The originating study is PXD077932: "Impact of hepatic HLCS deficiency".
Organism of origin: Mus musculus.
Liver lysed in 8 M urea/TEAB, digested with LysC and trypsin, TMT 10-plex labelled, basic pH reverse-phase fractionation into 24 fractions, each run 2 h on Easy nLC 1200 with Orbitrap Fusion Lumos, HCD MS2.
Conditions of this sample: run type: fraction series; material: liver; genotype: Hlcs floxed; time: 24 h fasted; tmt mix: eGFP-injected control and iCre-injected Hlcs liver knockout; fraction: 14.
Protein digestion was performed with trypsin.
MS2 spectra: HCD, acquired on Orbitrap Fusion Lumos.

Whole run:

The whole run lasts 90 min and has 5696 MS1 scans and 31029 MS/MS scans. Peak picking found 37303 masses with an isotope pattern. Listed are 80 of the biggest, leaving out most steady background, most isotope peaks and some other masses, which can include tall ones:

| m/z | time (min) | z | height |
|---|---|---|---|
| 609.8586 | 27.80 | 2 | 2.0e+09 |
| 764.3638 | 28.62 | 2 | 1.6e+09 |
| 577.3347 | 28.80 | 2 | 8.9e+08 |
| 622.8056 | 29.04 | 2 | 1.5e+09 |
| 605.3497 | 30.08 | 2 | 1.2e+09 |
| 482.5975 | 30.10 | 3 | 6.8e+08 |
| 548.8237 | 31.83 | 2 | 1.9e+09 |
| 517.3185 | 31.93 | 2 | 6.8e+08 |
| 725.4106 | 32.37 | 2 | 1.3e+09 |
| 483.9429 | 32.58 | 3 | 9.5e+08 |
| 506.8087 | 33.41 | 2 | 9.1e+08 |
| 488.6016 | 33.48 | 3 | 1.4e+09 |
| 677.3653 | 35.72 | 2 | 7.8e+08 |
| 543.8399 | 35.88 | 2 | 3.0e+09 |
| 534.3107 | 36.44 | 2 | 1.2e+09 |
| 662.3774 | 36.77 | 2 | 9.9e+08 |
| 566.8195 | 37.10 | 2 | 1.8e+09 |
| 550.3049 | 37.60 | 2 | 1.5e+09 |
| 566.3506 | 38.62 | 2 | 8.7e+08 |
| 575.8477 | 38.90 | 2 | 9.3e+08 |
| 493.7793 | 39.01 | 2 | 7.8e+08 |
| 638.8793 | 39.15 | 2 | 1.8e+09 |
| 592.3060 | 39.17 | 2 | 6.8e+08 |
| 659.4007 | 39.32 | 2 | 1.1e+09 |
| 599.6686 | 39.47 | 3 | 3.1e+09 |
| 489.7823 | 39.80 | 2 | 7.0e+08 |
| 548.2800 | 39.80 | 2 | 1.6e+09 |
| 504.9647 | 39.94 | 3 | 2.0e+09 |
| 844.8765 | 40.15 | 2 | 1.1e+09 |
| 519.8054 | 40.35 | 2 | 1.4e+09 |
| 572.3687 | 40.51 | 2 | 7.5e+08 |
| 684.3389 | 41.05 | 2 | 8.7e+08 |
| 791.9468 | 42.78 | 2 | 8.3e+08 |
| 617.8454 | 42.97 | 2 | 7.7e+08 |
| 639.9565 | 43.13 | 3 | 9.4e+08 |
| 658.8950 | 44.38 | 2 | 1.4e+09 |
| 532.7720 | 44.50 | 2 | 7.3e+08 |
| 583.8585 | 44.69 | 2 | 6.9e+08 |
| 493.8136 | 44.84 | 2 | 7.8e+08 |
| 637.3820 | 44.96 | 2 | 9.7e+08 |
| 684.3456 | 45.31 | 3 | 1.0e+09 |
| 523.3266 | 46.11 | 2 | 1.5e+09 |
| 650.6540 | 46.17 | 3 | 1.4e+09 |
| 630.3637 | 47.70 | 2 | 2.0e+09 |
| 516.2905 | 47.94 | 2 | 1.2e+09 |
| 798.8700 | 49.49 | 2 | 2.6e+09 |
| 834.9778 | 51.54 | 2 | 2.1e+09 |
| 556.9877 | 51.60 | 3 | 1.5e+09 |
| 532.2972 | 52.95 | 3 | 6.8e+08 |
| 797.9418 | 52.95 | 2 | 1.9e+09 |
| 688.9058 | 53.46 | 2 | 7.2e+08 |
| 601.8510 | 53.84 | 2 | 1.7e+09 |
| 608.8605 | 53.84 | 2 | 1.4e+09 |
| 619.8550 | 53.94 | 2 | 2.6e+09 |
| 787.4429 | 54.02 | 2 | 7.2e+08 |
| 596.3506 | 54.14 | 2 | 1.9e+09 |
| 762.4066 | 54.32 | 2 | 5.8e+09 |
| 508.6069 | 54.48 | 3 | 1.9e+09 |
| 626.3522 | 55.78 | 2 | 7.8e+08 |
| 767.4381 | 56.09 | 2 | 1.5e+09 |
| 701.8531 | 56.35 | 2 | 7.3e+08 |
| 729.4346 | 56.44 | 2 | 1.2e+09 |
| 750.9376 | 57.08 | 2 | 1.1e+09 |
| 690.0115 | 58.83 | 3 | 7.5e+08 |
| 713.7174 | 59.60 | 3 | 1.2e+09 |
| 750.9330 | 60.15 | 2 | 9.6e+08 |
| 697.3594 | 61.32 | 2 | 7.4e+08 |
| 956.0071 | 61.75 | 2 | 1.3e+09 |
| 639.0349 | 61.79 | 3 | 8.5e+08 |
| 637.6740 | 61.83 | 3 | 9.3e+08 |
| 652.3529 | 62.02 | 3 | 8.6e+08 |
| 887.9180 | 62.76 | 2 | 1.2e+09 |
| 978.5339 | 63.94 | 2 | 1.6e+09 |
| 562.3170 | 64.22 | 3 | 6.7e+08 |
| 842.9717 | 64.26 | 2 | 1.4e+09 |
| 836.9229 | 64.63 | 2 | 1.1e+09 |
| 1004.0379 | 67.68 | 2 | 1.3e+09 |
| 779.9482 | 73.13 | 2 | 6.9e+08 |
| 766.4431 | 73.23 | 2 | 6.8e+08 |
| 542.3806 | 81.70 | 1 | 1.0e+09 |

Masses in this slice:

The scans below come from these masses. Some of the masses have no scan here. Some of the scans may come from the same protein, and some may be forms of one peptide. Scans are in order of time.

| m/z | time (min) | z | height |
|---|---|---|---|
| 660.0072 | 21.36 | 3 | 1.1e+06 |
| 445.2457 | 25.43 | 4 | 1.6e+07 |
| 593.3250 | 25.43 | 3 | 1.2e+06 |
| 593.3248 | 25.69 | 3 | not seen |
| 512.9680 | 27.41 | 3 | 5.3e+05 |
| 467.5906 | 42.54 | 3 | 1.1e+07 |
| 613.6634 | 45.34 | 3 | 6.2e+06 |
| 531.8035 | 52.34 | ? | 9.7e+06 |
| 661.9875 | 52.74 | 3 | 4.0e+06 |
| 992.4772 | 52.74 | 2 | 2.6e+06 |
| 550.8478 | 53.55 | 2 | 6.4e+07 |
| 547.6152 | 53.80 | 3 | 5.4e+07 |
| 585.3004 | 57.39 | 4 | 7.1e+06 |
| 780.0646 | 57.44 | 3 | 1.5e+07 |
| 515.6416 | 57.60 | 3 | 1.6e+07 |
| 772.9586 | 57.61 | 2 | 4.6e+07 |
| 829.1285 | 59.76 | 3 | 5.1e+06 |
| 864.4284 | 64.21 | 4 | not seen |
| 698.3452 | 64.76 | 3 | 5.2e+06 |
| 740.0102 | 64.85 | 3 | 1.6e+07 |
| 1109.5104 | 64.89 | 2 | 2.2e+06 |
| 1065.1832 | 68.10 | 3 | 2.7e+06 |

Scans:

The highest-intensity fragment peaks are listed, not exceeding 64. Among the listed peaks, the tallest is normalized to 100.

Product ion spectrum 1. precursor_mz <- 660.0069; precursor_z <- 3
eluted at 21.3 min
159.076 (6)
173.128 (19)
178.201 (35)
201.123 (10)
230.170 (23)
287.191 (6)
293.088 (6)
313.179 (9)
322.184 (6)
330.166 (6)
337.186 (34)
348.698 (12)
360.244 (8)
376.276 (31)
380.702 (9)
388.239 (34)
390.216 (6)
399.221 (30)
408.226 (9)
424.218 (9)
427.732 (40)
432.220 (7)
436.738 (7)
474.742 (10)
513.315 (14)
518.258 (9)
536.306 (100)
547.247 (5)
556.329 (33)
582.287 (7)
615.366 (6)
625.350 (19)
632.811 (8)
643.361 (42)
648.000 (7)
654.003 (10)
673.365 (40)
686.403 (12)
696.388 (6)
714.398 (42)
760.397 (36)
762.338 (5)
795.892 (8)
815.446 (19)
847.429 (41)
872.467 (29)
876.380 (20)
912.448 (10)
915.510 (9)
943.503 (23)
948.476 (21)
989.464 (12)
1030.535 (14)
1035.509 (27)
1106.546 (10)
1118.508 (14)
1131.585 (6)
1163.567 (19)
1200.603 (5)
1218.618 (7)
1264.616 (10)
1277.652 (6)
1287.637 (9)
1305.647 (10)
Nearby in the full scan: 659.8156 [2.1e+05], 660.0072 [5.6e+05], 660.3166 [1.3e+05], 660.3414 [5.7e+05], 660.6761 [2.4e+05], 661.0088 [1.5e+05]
Interpreted peaks: 159.08 -> AS internal, 230.17 -> intact tag, 287.19 -> b1, 337.19 -> y3++, 360.24 -> a2, 376.28 -> y1, 380.70 -> y4++, 388.24 -> b2, 424.22 -> y5++, 474.74 -> y6++, 518.26 -> y7++, 536.31 -> y2, 556.33 -> b4, 582.29 -> y9++, 615.37 -> a5, 625.35 -> b5-H2O, 632.81 -> y10++, 643.36 -> b5, 654.00 -> precursor-H2O+++, 673.37 -> y3, 686.40 -> a6, 696.39 -> b6-H2O, 714.40 -> b6, 760.40 -> y4, 795.89 -> y14++, 815.45 -> b7, 847.43 -> y5, 872.47 -> b8, 915.51 -> a9, 943.50 -> b9, 948.48 -> y6, 1030.54 -> b10, 1035.51 -> y7, 1106.55 -> y8, 1131.59 -> b11, 1163.57 -> y9, 1200.60 -> b12-H2O, 1218.62 -> b12, 1264.62 -> y10, 1277.65 -> a13, 1287.64 -> b13-H2O, 1305.65 -> b13
Candidates:
1. [TMT6plex]-GTPASATGASTSSHC[Carbamidomethyl]K[TMT6plex], probability 0.99
From: Treacle protein (Tcof1, O08784)

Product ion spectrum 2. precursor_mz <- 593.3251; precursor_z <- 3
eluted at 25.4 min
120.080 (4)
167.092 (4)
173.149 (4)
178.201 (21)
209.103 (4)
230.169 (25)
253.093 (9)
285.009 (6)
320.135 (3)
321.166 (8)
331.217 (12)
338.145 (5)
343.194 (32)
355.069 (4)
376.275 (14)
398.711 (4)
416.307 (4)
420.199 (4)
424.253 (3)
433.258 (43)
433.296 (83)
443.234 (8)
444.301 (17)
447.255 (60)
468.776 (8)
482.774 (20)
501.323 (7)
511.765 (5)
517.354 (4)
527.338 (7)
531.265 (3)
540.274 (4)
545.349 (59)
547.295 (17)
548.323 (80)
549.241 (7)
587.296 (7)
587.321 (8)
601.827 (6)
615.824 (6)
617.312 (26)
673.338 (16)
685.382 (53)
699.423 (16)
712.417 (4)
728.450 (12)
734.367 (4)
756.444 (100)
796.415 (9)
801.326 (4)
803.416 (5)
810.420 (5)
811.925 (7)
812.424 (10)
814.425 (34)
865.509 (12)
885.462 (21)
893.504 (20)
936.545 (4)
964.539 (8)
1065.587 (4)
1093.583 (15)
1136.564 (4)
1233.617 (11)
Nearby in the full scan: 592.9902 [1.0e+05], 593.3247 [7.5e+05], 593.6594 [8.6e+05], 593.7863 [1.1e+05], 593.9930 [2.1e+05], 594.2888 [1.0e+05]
Interpreted peaks: 209.10 -> HA internal, 230.17 -> intact tag, 253.09 -> HD internal, 320.14 -> HAE-H2O internal, 331.22 -> b1, 338.15 -> HAE internal, 343.19 -> y4++, 376.28 -> y1, 398.71 -> y5-H2O++, 416.31 -> a2, 420.20 -> PGGHA internal, 433.30 -> y2, 443.23 -> y6++, 444.30 -> b2, 447.26 -> b7++, 482.77 -> b8++, 511.77 -> y7++, 517.35 -> a3, 527.34 -> b3-H2O, 531.27 -> y8-H2O++, 540.27 -> y8++, 545.35 -> b3, 547.30 -> b9++, 548.32 -> y3, 549.24 -> PGGHAE internal, 587.32 -> precursor-H2O+++, 615.82 -> b10++, 617.31 -> y10++, 673.34 -> b11++, 685.38 -> y4, 699.42 -> b5, 728.45 -> a6, 756.44 -> b6, 796.42 -> y5-H2O, 814.43 -> y5, 865.51 -> a7, 885.46 -> y6, 893.50 -> b7, 936.55 -> a8, 964.54 -> b8, 1065.59 -> a9, 1093.58 -> b9, 1136.56 -> y9, 1233.62 -> y10
Candidates:
1. [TMT6plex]-TLTPGGHAEHDGK[TMT6plex], probability 0.99
From: Cysteine-rich protein 2 (Crip2, Q9DCT8)

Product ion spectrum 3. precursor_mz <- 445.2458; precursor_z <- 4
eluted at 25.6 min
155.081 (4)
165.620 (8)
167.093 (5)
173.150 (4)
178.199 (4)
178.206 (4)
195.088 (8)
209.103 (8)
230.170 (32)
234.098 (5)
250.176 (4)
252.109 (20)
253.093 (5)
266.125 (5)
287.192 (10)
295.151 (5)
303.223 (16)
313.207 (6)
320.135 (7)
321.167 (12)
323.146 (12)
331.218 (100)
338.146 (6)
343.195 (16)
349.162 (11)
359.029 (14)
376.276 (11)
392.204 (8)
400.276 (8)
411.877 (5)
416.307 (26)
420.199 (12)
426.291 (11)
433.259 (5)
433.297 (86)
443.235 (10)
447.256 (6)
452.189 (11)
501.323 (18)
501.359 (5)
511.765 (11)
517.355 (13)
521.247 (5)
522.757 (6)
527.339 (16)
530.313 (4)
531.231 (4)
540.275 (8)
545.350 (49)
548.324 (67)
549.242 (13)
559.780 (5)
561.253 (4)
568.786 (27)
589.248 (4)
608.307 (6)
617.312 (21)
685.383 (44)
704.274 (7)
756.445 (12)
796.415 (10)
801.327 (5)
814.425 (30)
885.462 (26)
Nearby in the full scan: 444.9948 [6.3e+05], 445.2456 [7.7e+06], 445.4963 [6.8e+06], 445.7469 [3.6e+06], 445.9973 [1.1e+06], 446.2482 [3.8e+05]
The same neutral mass as scan 2, at another charge and at about the same time. Shared peaks include that scan's y4, y4++, y5, y6, y6++, y7++, y8++ and y10++.
Interpreted peaks: 155.08 -> PG internal, 167.09 -> GH-CO internal, 195.09 -> GH internal, 209.10 -> HA internal, 230.17 -> intact tag, 252.11 -> GGH internal, 253.09 -> HD internal, 266.13 -> GHA internal, 303.22 -> a1, 320.14 -> HAE-H2O internal, 323.15 -> GGHA internal, 331.22 -> b1, 338.15 -> HAE internal, 343.20 -> y4++, 349.16 -> PGGH internal, 376.28 -> y1, 411.88 -> y10+++, 416.31 -> a2, 420.20 -> PGGHA internal, 426.29 -> b2-H2O, 433.30 -> y2, 443.24 -> y6++, 447.26 -> b7++, 511.77 -> y7++, 517.36 -> a3, 527.34 -> b3-H2O, 530.31 -> y3-H2O, 540.28 -> y8++, 545.35 -> b3, 548.32 -> y3, 549.24 -> PGGHAE internal, 559.78 -> y9-H2O++, 568.79 -> y9++, 608.31 -> y10-H2O++, 617.31 -> y10++, 685.38 -> y4, 756.45 -> b6, 796.42 -> y5-H2O, 814.43 -> y5, 885.46 -> y6
Candidates:
1. [TMT6plex]-TLTPGGHAEHDGK[TMT6plex], probability 0.99
From: Cysteine-rich protein 2 (Crip2, Q9DCT8)

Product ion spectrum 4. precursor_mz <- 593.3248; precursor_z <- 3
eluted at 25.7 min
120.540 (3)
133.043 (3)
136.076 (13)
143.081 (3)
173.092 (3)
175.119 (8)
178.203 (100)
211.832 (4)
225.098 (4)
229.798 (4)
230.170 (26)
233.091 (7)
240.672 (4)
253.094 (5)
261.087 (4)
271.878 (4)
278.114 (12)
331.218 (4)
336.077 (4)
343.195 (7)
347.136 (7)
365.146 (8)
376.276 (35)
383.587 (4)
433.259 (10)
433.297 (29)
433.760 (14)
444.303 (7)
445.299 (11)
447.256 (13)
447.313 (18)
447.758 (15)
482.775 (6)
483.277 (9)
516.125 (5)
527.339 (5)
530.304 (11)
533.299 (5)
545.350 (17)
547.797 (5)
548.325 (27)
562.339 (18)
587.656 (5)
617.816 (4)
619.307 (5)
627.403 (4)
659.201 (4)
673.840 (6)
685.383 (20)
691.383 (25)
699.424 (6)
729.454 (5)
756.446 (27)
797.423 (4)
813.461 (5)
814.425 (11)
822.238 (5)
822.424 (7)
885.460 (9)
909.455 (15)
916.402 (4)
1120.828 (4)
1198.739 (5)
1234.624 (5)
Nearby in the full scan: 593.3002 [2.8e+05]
The same precursor as scan 2 and at about the same time. The peaks in common include scan 2's b8++, y1, y2, y3, y4, y4++, y5 and y6.
Interpreted peaks: 230.17 -> intact tag, 331.22 -> b1, 343.20 -> y4++, 376.28 -> y1, 433.30 -> y2, 444.30 -> b2, 447.26 -> b7++, 482.78 -> b8++, 527.34 -> b3-H2O, 545.35 -> b3, 548.33 -> y3, 685.38 -> y4, 699.42 -> b5, 756.45 -> b6, 814.43 -> y5, 885.46 -> y6
Candidates:
1. [TMT6plex]-TLTPGGHAEHDGK[TMT6plex], probability 0.99
From: Cysteine-rich protein 2 (Crip2, Q9DCT8)

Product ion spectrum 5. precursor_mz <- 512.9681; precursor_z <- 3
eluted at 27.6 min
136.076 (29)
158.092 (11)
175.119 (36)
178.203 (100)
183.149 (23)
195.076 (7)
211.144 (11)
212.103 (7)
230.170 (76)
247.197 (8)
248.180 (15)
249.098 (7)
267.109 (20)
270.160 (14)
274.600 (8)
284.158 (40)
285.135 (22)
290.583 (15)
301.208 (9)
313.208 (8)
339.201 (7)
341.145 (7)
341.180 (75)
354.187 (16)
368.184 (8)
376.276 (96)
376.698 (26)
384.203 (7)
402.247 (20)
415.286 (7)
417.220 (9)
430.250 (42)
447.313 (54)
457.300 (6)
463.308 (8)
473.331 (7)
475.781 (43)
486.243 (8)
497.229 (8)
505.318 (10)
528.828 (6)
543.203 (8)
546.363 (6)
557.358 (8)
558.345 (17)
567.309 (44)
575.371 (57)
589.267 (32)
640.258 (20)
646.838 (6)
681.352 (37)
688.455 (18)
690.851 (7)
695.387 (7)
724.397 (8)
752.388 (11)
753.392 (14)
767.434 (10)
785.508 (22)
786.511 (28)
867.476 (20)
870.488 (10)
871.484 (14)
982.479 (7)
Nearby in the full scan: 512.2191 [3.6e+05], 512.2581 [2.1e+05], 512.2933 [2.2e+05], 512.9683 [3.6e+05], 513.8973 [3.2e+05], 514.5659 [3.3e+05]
Interpreted peaks: 183.15 -> PL-CO internal, 211.14 -> PL internal, 230.17 -> intact tag, 249.10 -> EH-H2O internal, 267.11 -> EH internal, 284.16 -> b3++, 301.21 -> b1, 339.20 -> PLQ internal, 341.18 -> b4++, 368.18 -> b5-NH3++, 376.28 -> y1, 376.70 -> b5++, 430.25 -> b2, 447.31 -> y2, 557.36 -> y3-H2O, 558.35 -> y3-NH3, 567.31 -> b3, 575.37 -> y3, 681.35 -> b4, 688.46 -> y4, 724.40 -> a5, 752.39 -> b5, 785.51 -> y5
Candidates:
1. [TMT6plex]-AEHNAPLQAK[TMT6plex], probability 0.99
From: Xyloside xylosyltransferase 1 (Xxylt1, Q3U4G3)

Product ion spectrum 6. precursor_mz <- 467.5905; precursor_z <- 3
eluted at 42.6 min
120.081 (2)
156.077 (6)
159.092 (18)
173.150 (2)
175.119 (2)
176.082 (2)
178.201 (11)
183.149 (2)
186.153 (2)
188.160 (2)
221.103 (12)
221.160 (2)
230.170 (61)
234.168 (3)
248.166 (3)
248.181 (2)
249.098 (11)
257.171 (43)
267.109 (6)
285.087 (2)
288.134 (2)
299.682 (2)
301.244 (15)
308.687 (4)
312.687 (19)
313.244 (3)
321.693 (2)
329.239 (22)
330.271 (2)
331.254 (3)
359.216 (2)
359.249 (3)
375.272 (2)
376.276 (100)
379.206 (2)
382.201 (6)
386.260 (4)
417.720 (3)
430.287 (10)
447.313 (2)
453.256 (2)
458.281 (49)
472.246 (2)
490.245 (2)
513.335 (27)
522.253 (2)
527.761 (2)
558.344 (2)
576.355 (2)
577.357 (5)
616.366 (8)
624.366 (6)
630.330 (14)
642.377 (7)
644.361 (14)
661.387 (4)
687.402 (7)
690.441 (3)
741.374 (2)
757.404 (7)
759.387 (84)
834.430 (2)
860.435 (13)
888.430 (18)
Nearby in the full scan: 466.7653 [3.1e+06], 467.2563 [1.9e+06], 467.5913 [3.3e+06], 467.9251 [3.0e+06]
Interpreted peaks: 159.09 -> imm(W), 230.17 -> intact tag, 249.10 -> EH-H2O internal, 257.17 -> y2++, 267.11 -> EH internal, 301.24 -> a1, 312.69 -> y3-H2O++, 321.69 -> y3++, 329.24 -> b1, 359.25 -> y1-NH3, 376.28 -> y1, 379.21 -> y4++, 430.29 -> a2, 458.28 -> b2, 472.25 -> y5++, 513.34 -> y2, 527.76 -> y6-H2O++, 616.37 -> a3, 624.37 -> y3-H2O, 642.38 -> y3, 644.36 -> b3, 741.37 -> b4-H2O, 757.40 -> y4, 759.39 -> b4, 860.44 -> a5, 888.43 -> b5
Candidates:
1. [TMT6plex]-VEWDEHK[TMT6plex], probability 0.99
From: Hereditary hemochromatosis protein homolog (Hfe, P70387)

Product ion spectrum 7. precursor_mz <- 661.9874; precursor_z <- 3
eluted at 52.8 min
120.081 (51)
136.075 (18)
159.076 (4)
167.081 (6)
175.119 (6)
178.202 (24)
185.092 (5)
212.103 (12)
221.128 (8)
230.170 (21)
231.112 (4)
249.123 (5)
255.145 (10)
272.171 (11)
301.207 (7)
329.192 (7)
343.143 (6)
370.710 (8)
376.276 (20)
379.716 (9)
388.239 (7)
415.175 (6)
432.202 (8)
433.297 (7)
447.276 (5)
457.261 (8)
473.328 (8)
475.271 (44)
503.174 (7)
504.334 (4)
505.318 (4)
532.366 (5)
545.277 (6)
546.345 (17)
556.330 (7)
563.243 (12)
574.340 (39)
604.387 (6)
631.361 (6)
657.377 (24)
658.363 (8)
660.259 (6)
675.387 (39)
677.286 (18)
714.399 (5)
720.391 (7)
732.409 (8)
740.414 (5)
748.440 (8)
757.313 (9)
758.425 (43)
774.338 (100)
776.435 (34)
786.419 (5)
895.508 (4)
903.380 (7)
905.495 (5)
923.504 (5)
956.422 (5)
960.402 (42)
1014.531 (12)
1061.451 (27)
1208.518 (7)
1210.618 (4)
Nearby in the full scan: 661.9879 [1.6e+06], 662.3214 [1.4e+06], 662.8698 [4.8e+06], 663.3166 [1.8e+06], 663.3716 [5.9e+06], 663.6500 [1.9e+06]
Interpreted peaks: 120.08 -> imm(F), 159.08 -> TG internal, 175.12 -> y1, 212.10 -> PN internal, 221.13 -> TF-CO internal, 230.17 -> intact tag, 231.11 -> TF-H2O internal, 249.12 -> TF internal, 255.15 -> y2-NH3, 272.17 -> y2, 301.21 -> b1, 343.14 -> PNM internal, 388.24 -> b2, 415.18 -> y3-NH3, 432.20 -> y3, 447.28 -> a3, 457.26 -> b3-H2O, 475.27 -> b3, 503.17 -> PNMC[Carbamidomethyl] internal, 546.35 -> a4, 556.33 -> b4-H2O, 563.24 -> y4, 574.34 -> b4, 657.38 -> b5-H2O, 660.26 -> y5-NH3, 675.39 -> b5, 677.29 -> y5, 748.44 -> a6, 757.31 -> y6-NH3, 758.43 -> b6-H2O, 774.34 -> y6, 776.44 -> b6, 895.51 -> a7, 903.38 -> y7, 905.50 -> b7-H2O, 923.50 -> b7, 960.40 -> y8, 1061.45 -> y9, 1208.52 -> y10, 1210.62 -> b10
Candidates:
1. [TMT6plex]-ASSVTTFTGEPNMC[Carbamidomethyl]PR, probability 0.99
From: Cysteine-rich protein 2 (Crip2, Q9DCT8)

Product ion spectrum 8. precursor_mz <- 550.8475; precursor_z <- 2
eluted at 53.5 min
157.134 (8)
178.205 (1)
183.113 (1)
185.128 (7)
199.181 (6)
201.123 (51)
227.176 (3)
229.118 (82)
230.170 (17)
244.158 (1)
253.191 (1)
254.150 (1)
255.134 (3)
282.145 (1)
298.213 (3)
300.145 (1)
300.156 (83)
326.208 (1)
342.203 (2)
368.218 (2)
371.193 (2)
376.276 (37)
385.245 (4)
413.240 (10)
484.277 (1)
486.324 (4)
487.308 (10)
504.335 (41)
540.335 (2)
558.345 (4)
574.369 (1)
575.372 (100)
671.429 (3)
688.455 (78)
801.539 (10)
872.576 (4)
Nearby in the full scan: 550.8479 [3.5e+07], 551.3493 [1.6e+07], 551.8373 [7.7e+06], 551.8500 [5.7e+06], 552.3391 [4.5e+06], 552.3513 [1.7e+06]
Interpreted peaks: 157.13 -> LA-CO internal, 185.13 -> LA internal, 199.18 -> II-CO internal, 201.12 -> a2, 227.18 -> II internal, 229.12 -> b2, 230.17 -> intact tag, 282.15 -> b3-H2O, 298.21 -> LAI internal, 300.16 -> b3, 376.28 -> y1, 385.25 -> a4, 413.24 -> b4, 486.32 -> y2-H2O, 487.31 -> y2-NH3, 504.34 -> y2, 558.35 -> y3-NH3, 575.37 -> y3, 671.43 -> y4-NH3, 688.46 -> y4, 801.54 -> y5, 872.58 -> y6
Candidates:
1. DLAIIAQK[TMT6plex], probability 0.99
From: Arsenite methyltransferase (As3mt, Q91WU5)

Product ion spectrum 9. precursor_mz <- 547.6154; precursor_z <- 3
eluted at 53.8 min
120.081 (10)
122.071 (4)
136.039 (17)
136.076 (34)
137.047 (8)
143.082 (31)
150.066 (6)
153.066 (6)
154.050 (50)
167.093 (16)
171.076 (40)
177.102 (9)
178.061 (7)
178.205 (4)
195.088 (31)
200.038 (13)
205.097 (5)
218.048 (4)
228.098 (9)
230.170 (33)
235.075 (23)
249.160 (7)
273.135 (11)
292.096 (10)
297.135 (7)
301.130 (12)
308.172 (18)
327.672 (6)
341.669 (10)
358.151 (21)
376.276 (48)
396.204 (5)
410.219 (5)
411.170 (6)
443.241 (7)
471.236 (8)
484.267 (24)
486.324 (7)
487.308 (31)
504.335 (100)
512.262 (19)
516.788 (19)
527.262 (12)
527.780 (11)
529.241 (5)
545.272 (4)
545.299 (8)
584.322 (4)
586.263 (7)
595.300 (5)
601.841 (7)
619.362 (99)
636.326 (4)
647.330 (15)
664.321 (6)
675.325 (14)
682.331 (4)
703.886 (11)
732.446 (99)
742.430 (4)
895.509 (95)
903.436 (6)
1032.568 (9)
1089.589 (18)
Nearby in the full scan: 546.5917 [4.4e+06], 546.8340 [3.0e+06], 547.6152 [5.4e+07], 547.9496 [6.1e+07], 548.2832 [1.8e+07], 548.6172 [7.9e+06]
Interpreted peaks: 120.08 -> imm(F), 136.08 -> imm(Y), 167.09 -> GH-CO internal, 171.08 -> b2-CH4SO, 177.10 -> GF-CO internal, 195.09 -> GH internal, 205.10 -> GF internal, 228.10 -> b3-CH4SO, 230.17 -> intact tag, 235.08 -> b2, 273.14 -> HY-CO internal, 292.10 -> b3, 301.13 -> HY internal, 308.17 -> IGH internal, 358.15 -> GHY internal, 376.28 -> y1, 471.24 -> IGHY internal, 486.32 -> y2-H2O, 487.31 -> y2-NH3, 504.34 -> y2, 516.79 -> y6++, 529.24 -> HYLD internal, 545.27 -> b6-CH4SO, 545.30 -> y7++, 601.84 -> y8++, 619.36 -> y3, 682.33 -> b7-CH4SO, 703.89 -> y10++, 732.45 -> y4, 895.51 -> y5, 1032.57 -> y6, 1089.59 -> y7
Candidates:
1. SM[Oxidation]GFIGHYLDQK[TMT6plex], probability 0.99
From: ATP-citrate synthase (Acly, Q91V92)

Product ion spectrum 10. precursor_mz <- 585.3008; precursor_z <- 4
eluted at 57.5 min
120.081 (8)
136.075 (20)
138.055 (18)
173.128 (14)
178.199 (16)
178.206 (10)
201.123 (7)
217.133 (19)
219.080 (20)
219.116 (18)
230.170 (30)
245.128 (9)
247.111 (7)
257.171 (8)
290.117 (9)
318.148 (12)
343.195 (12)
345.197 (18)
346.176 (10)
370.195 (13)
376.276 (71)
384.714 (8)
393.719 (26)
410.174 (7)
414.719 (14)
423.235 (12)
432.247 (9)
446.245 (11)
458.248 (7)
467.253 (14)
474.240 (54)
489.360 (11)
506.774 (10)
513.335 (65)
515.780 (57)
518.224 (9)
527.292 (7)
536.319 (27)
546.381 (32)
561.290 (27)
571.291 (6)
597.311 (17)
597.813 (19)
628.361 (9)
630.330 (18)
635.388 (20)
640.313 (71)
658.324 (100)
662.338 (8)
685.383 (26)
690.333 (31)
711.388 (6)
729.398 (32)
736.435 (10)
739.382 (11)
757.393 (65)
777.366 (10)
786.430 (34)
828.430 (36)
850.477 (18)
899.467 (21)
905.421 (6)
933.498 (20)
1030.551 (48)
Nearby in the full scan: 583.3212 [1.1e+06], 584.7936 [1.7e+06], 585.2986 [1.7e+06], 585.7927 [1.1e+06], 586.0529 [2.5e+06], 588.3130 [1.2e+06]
Interpreted peaks: 120.08 -> imm(F), 136.08 -> imm(Y), 217.13 -> PF-CO internal, 219.08 -> AM[Oxidation] internal, 219.12 -> M[Oxidation]V-CO internal, 230.17 -> intact tag, 245.13 -> PF internal, 247.11 -> M[Oxidation]V internal, 257.17 -> y2++, 290.12 -> AAM[Oxidation] internal, 318.15 -> AM[Oxidation]V internal, 343.20 -> y4++, 345.20 -> b1, 346.18 -> PFT internal, 376.28 -> y1, 384.71 -> y5-H2O++, 393.72 -> y5++, 410.17 -> M[Oxidation]VY internal, 446.25 -> a2, 458.25 -> y6-H2O++, 467.25 -> y6++, 474.24 -> b2, 506.77 -> y7-H2O++, 513.34 -> y2, 515.78 -> y7++, 518.22 -> PFTGD internal, 571.29 -> b3, 597.31 -> y8++, 597.81 -> y8++ isotope, 628.36 -> y3, 630.33 -> a4, 640.31 -> b4-H2O, 658.32 -> b4, 685.38 -> y4, 729.40 -> a5, 739.38 -> b5-H2O, 757.39 -> b5, 786.43 -> y5, 828.43 -> b6, 899.47 -> b7, 933.50 -> y6, 1030.55 -> y7
Candidates:
1. [TMT6plex]-DEPSVAAM[Oxidation]VYPFTGDHK[TMT6plex], probability 0.99
From: ATP-citrate synthase (Acly, Q91V92)

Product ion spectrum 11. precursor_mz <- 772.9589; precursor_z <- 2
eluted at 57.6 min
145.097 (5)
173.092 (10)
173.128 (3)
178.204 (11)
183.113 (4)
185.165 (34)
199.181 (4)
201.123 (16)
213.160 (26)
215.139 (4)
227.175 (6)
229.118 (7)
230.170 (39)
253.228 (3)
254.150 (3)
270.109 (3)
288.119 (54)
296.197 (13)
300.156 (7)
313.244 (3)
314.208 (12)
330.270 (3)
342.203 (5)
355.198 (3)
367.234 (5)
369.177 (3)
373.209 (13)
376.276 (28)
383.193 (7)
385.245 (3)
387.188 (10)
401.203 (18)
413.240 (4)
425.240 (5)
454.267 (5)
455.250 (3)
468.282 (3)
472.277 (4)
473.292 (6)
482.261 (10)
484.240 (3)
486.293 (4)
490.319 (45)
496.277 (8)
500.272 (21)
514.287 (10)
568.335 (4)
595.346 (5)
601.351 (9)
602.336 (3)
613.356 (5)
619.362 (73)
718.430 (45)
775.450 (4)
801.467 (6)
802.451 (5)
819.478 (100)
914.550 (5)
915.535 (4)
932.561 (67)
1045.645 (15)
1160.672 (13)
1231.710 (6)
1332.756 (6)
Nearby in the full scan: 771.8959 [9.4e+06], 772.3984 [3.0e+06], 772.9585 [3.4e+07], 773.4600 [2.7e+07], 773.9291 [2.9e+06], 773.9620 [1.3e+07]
Interpreted peaks: 145.10 -> TA-CO internal, 173.09 -> TA internal, 173.13 -> VT-CO internal, 183.11 -> VT-H2O internal, 185.17 -> a2, 199.18 -> II-CO internal, 201.12 -> VT internal, 213.16 -> b2, 215.14 -> IT internal, 227.18 -> II internal, 229.12 -> DI internal, 230.17 -> intact tag, 270.11 -> TAD-H2O internal, 288.12 -> TAD internal, 296.20 -> b3-H2O, 300.16 -> ADI internal, 314.21 -> b3, 342.20 -> DII internal, 367.23 -> b4-H2O, 376.28 -> y1, 385.25 -> b4, 387.19 -> VTAD internal, 401.20 -> TADI internal, 413.24 -> ADII internal, 472.28 -> a5, 473.29 -> y2-NH3, 482.26 -> b5-H2O, 490.32 -> y2, 500.27 -> b5, 595.35 -> b6-H2O, 601.35 -> y3-H2O, 602.34 -> y3-NH3, 613.36 -> b6, 619.36 -> y3, 718.43 -> y4, 801.47 -> y5-H2O, 802.45 -> y5-NH3, 819.48 -> y5, 914.55 -> y6-H2O, 915.54 -> y6-NH3, 932.56 -> y6, 1045.65 -> y7, 1160.67 -> y8, 1231.71 -> y9, 1332.76 -> y10
Candidates:
1. LVTADIITVENK[TMT6plex], probability 0.99
From: Arsenite methyltransferase (As3mt, Q91WU5)

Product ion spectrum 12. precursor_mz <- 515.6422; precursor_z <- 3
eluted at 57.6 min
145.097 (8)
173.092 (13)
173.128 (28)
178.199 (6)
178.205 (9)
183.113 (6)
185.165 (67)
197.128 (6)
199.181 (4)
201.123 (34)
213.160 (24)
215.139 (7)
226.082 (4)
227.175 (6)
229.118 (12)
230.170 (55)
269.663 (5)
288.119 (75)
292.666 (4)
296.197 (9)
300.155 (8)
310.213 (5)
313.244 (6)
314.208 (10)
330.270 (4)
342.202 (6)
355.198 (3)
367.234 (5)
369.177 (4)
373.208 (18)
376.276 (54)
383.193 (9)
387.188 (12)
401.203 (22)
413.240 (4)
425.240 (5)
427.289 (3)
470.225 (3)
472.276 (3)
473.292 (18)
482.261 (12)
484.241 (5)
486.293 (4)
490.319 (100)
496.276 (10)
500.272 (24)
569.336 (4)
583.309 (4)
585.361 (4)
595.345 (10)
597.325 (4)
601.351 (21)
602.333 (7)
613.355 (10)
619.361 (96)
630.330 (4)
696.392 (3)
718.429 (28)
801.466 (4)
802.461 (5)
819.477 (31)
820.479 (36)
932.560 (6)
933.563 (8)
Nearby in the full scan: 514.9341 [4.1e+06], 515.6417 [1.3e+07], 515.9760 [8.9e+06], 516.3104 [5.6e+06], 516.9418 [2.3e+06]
Same neutral mass as scan 11, in a different charge state and at about the same time. The peaks in common include scan 11's b5, b6, y1, y2, y3, y4, y5 and y6.
Interpreted peaks: 145.10 -> TA-CO internal, 173.09 -> TA internal, 173.13 -> VT-CO internal, 183.11 -> VT-H2O internal, 185.17 -> a2, 197.13 -> IT-H2O internal, 199.18 -> II-CO internal, 201.12 -> VT internal, 213.16 -> b2, 215.14 -> IT internal, 227.18 -> II internal, 229.12 -> DI internal, 230.17 -> intact tag, 288.12 -> TAD internal, 296.20 -> b3-H2O, 300.16 -> ADI internal, 314.21 -> b3, 342.20 -> DII internal, 367.23 -> b4-H2O, 376.28 -> y1, 387.19 -> VTAD internal, 401.20 -> TADI internal, 413.24 -> ADII internal, 427.29 -> IITV internal, 472.28 -> a5, 473.29 -> y2-NH3, 482.26 -> b5-H2O, 490.32 -> y2, 500.27 -> b5, 585.36 -> a6, 595.35 -> b6-H2O, 601.35 -> y3-H2O, 602.33 -> y3-NH3, 613.36 -> b6, 619.36 -> y3, 718.43 -> y4, 801.47 -> y5-H2O, 819.48 -> y5, 932.56 -> y6
Candidates:
1. LVTADIITVENK[TMT6plex], probability 0.99
From: Arsenite methyltransferase (As3mt, Q91WU5)

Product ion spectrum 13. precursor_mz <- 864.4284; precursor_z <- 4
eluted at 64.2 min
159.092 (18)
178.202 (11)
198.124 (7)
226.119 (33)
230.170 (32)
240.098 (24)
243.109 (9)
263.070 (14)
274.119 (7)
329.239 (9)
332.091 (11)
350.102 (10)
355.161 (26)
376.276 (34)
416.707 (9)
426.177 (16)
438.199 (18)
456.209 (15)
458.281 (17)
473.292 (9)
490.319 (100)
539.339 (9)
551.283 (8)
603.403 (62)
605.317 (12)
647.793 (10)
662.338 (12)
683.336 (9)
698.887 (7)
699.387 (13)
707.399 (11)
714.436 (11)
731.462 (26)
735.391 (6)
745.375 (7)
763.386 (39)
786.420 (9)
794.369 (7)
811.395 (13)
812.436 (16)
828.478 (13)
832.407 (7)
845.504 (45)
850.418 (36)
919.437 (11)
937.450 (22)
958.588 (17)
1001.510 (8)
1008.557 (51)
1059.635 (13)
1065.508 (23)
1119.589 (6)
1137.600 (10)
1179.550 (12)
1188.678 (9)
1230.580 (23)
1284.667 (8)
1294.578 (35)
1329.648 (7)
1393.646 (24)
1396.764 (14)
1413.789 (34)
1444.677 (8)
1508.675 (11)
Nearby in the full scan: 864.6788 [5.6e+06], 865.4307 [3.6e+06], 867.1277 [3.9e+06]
Interpreted peaks: 159.09 -> imm(W), 198.12 -> PQ-CO internal, 226.12 -> PQ internal, 230.17 -> intact tag, 243.11 -> QN internal, 263.07 -> DM[Oxidation] internal, 274.12 -> SW internal, 329.24 -> b1, 332.09 -> DM[Oxidation]S-H2O internal, 350.10 -> DM[Oxidation]S internal, 355.16 -> PQE internal, 376.28 -> y1, 456.21 -> PQET internal, 458.28 -> b2, 473.29 -> y2-NH3, 490.32 -> y2, 603.40 -> y3, 605.32 -> b3, 662.34 -> b4, 683.34 -> PQETLN internal, 698.89 -> y10-NH3++, 699.39 -> b5-CH4SO, 707.40 -> y10++, 714.44 -> y4-NH3, 731.46 -> y4, 735.39 -> a5, 745.38 -> b5-H2O, 763.39 -> b5, 786.42 -> b6-CH4SO, 828.48 -> y5-NH3, 832.41 -> b6-H2O, 845.50 -> y5, 850.42 -> b6, 919.44 -> b7-H2O, 937.45 -> b7, 958.59 -> y6, 1001.51 -> b8-CH4SO, 1059.64 -> y7, 1065.51 -> b8, 1179.55 -> b9, 1188.68 -> y8, 1230.58 -> b10-CH4SO, 1294.58 -> b10, 1329.65 -> b11-CH4SO, 1393.65 -> b11, 1396.76 -> y10-NH3, 1413.79 -> y10, 1444.68 -> b12-CH4SO, 1508.68 -> b12
Candidates:
1. [TMT6plex]-VEM[Oxidation]GTSSQNDVDM[Oxidation]SWIPQETLNQINK[TMT6plex], probability 0.99
From: Translocon-associated protein subunit alpha (Ssr1, Q9CY50)

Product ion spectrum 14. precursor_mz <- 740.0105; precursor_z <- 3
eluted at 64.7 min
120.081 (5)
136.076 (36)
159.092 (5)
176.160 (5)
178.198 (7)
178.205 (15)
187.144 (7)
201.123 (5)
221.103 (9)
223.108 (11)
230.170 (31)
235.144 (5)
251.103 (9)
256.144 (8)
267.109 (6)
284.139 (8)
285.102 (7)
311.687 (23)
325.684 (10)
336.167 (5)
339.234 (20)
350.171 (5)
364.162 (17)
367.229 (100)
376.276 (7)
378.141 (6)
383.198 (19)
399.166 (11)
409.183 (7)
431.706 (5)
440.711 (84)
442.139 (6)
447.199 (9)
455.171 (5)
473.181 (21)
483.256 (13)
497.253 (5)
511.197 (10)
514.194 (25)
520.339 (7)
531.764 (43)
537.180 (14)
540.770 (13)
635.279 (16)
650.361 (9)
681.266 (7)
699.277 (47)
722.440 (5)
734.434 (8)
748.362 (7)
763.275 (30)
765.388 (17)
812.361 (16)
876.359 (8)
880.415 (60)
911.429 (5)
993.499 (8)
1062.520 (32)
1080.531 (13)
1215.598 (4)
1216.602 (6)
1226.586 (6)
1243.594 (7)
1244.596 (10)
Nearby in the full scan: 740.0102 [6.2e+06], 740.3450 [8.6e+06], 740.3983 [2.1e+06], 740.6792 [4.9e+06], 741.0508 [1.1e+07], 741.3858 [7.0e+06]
Interpreted peaks: 136.08 -> imm(Y), 159.09 -> imm(W), 201.12 -> IS internal, 223.11 -> SY-CO internal, 230.17 -> intact tag, 251.10 -> SY internal, 256.14 -> PW-CO internal, 267.11 -> EH internal, 284.14 -> PW internal, 285.10 -> HM[Oxidation] internal, 325.68 -> b3++, 339.23 -> a1, 350.17 -> SYV internal, 364.16 -> PEH internal, 367.23 -> b1, 383.20 -> b4++, 399.17 -> PWD internal, 431.71 -> b5-H2O++, 440.71 -> b5++, 473.18 -> y4-CH4SO, 497.25 -> b6++, 511.20 -> PEHM[Oxidation] internal, 514.19 -> PWDD internal, 531.76 -> b7-H2O++, 537.18 -> y4, 540.77 -> b7++, 650.36 -> b3, 699.28 -> y6-CH4SO, 763.28 -> y6, 765.39 -> b4, 812.36 -> y7-CH4SO, 876.36 -> y7, 880.42 -> b5, 911.43 -> y8-CH4SO, 993.50 -> b6, 1062.52 -> b7-H2O, 1080.53 -> b7, 1215.60 -> a8, 1216.60 -> a8 isotope, 1243.59 -> b8, 1244.60 -> b8 isotope
Candidates:
1. [TMT6plex]-HPWDDISYVLPEHM[Oxidation]SM[Oxidation], probability 0.99
From: ATP-citrate synthase (Acly, Q91V92)

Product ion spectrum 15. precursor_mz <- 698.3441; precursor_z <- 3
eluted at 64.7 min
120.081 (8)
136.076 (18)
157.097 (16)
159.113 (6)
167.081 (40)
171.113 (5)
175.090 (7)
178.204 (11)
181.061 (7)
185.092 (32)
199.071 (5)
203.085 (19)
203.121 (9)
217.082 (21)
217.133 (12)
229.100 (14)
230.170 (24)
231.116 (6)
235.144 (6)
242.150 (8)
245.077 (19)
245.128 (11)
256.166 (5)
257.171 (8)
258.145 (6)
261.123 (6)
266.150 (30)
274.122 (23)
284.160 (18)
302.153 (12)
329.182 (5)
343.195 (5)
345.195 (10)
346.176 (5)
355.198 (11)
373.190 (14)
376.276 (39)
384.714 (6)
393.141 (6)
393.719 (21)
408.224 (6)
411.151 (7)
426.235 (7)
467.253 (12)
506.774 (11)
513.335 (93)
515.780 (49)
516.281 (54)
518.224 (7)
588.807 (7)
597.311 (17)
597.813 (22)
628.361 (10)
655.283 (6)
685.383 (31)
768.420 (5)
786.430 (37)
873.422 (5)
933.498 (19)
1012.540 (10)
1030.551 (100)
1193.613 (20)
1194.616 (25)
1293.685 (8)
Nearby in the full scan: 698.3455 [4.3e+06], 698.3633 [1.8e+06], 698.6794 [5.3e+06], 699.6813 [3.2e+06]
Relative to scan 10, the neutral mass is about 245.16 Da lighter. Shared peaks include that scan's y4++, y5, y5++, y6, y6++, y7, y7++ and y8++.
Interpreted peaks: 120.08 -> imm(F), 136.08 -> imm(Y), 157.10 -> PS-CO internal, 167.08 -> PS-H2O internal, 171.11 -> VA internal, 175.09 -> AM-CO internal, 185.09 -> PS internal, 203.09 -> AM internal, 203.12 -> MV-CO internal, 217.08 -> a2, 217.13 -> PF-CO internal, 230.17 -> intact tag, 231.12 -> MV internal, 242.15 -> VAA internal, 245.08 -> b2, 245.13 -> PF internal, 257.17 -> y2++, 258.15 -> SVA internal, 261.12 -> YP internal, 266.15 -> PSV-H2O internal, 274.12 -> AAM internal, 284.16 -> PSV internal, 302.15 -> AMV internal, 329.18 -> SVAA internal, 343.20 -> y4++, 346.18 -> PFT internal, 355.20 -> PSVA internal, 373.19 -> VAAM internal, 376.28 -> y1, 384.71 -> y5-H2O++, 393.72 -> y5++, 411.15 -> b4-H2O, 426.24 -> PSVAA internal, 467.25 -> y6++, 506.77 -> y7-H2O++, 513.34 -> y2, 515.78 -> y7++, 516.28 -> y7++ isotope, 518.22 -> PFTGD internal, 597.31 -> y8++, 597.81 -> y8++ isotope, 628.36 -> y3, 655.28 -> PFTGDH internal, 685.38 -> y4, 768.42 -> y5-H2O, 786.43 -> y5, 933.50 -> y6, 1012.54 -> y7-H2O, 1030.55 -> y7, 1193.61 -> y8, 1194.62 -> y8 isotope
Candidates:
1. DEPSVAAMVYPFTGDHK[TMT6plex], probability 0.99
From: ATP-citrate synthase (Acly, Q91V92)

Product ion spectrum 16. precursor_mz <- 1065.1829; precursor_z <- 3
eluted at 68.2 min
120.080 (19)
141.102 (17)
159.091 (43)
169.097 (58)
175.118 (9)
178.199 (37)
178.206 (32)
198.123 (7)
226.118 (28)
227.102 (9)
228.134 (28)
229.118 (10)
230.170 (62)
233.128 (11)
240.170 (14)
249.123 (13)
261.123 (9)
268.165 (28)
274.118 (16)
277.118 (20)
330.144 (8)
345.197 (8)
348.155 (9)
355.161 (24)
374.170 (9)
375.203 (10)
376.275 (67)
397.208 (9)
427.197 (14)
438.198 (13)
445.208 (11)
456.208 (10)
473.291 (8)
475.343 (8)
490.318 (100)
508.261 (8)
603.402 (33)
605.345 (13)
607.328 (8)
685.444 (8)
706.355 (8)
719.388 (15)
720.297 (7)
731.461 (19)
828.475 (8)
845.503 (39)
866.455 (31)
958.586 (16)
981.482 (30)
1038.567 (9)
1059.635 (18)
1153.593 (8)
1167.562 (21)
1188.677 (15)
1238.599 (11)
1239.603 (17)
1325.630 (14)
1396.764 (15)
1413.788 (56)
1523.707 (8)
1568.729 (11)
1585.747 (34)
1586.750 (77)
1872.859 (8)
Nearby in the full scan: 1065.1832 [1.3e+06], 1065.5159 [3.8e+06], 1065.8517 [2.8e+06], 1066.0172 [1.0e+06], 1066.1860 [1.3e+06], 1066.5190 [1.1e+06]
Compared with scan 13, this peptide measures about 261.16 Da lighter. Recurring here: that scan's y2, y3, y4, y5, y6, y7, y8 and y10.
Interpreted peaks: 159.09 -> imm(W), 229.12 -> b2, 230.17 -> intact tag, 355.16 -> PQE internal, 376.28 -> y1, 456.21 -> PQET internal, 473.29 -> y2-NH3, 490.32 -> y2, 603.40 -> y3, 731.46 -> y4, 828.48 -> y5-NH3, 845.50 -> y5, 958.59 -> y6, 1059.64 -> y7, 1188.68 -> y8, 1396.76 -> y10-NH3, 1413.79 -> y10
Candidates:
1. VEMGTSSQNDVDMSWIPQETLNQINK[TMT6plex], probability 0.90
From: Translocon-associated protein subunit alpha (Ssr1, Q9CY50)

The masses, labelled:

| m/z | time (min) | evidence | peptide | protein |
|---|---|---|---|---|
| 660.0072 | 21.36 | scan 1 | [TMT6plex]-GTPASATGASTSSHC[Carbamidomethyl]K[TMT6plex] | Tcof1 |
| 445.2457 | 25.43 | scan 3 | [TMT6plex]-TLTPGGHAEHDGK[TMT6plex] | Crip2 |
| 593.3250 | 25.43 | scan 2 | [TMT6plex]-TLTPGGHAEHDGK[TMT6plex] | Crip2 |
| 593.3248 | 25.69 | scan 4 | [TMT6plex]-TLTPGGHAEHDGK[TMT6plex] | Crip2 |
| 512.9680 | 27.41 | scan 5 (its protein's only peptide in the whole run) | [TMT6plex]-AEHNAPLQAK[TMT6plex] | Xxylt1 (rests on one peptide) |
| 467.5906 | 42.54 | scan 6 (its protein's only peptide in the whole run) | [TMT6plex]-VEWDEHK[TMT6plex] | Hfe (rests on one peptide) |
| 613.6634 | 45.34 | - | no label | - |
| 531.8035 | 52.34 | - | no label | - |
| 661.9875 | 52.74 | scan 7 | [TMT6plex]-ASSVTTFTGEPNMC[Carbamidomethyl]PR | Crip2 |
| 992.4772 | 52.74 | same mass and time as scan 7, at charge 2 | [TMT6plex]-ASSVTTFTGEPNMC[Carbamidomethyl]PR | Crip2 |
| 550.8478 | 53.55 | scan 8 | DLAIIAQK[TMT6plex] | As3mt |
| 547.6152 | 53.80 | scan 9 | SM[Oxidation]GFIGHYLDQK[TMT6plex] | Acly |
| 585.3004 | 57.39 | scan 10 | [TMT6plex]-DEPSVAAM[Oxidation]VYPFTGDHK[TMT6plex] | Acly |
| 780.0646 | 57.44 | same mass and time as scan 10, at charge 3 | [TMT6plex]-DEPSVAAM[Oxidation]VYPFTGDHK[TMT6plex] | Acly |
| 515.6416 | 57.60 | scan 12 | LVTADIITVENK[TMT6plex] | As3mt |
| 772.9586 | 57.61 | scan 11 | LVTADIITVENK[TMT6plex] | As3mt |
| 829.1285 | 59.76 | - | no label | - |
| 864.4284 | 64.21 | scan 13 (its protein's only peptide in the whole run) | [TMT6plex]-VEM[Oxidation]GTSSQNDVDM[Oxidation]SWIPQETLNQINK[TMT6plex] | Ssr1 (rests on one peptide) |
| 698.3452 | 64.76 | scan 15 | DEPSVAAMVYPFTGDHK[TMT6plex] | Acly |
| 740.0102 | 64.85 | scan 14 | [TMT6plex]-HPWDDISYVLPEHM[Oxidation]SM[Oxidation] | Acly |
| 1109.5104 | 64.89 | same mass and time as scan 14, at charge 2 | [TMT6plex]-HPWDDISYVLPEHM[Oxidation]SM[Oxidation] | Acly |
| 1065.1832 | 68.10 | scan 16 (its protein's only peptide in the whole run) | VEMGTSSQNDVDMSWIPQETLNQINK[TMT6plex] | Ssr1 (rests on one peptide) |

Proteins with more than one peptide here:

- Scans 2, 3, 4 and 7: 2 peptides of Cysteine-rich protein 2 (Crip2, Q9DCT8). These scans cover residues 38-50 and 113-128 of its 208 residues.
- Scans 8, 11 and 12: 2 peptides of Arsenite methyltransferase (As3mt, Q91WU5). These scans cover residues 216-223 and 231-242 of its 376 residues.
- Scans 9, 10, 14 and 15: 3 peptides of ATP-citrate synthase (Acly, Q91V92). These scans cover residues 512-528, 1056-1067 and 1076-1091 of its 1091 residues.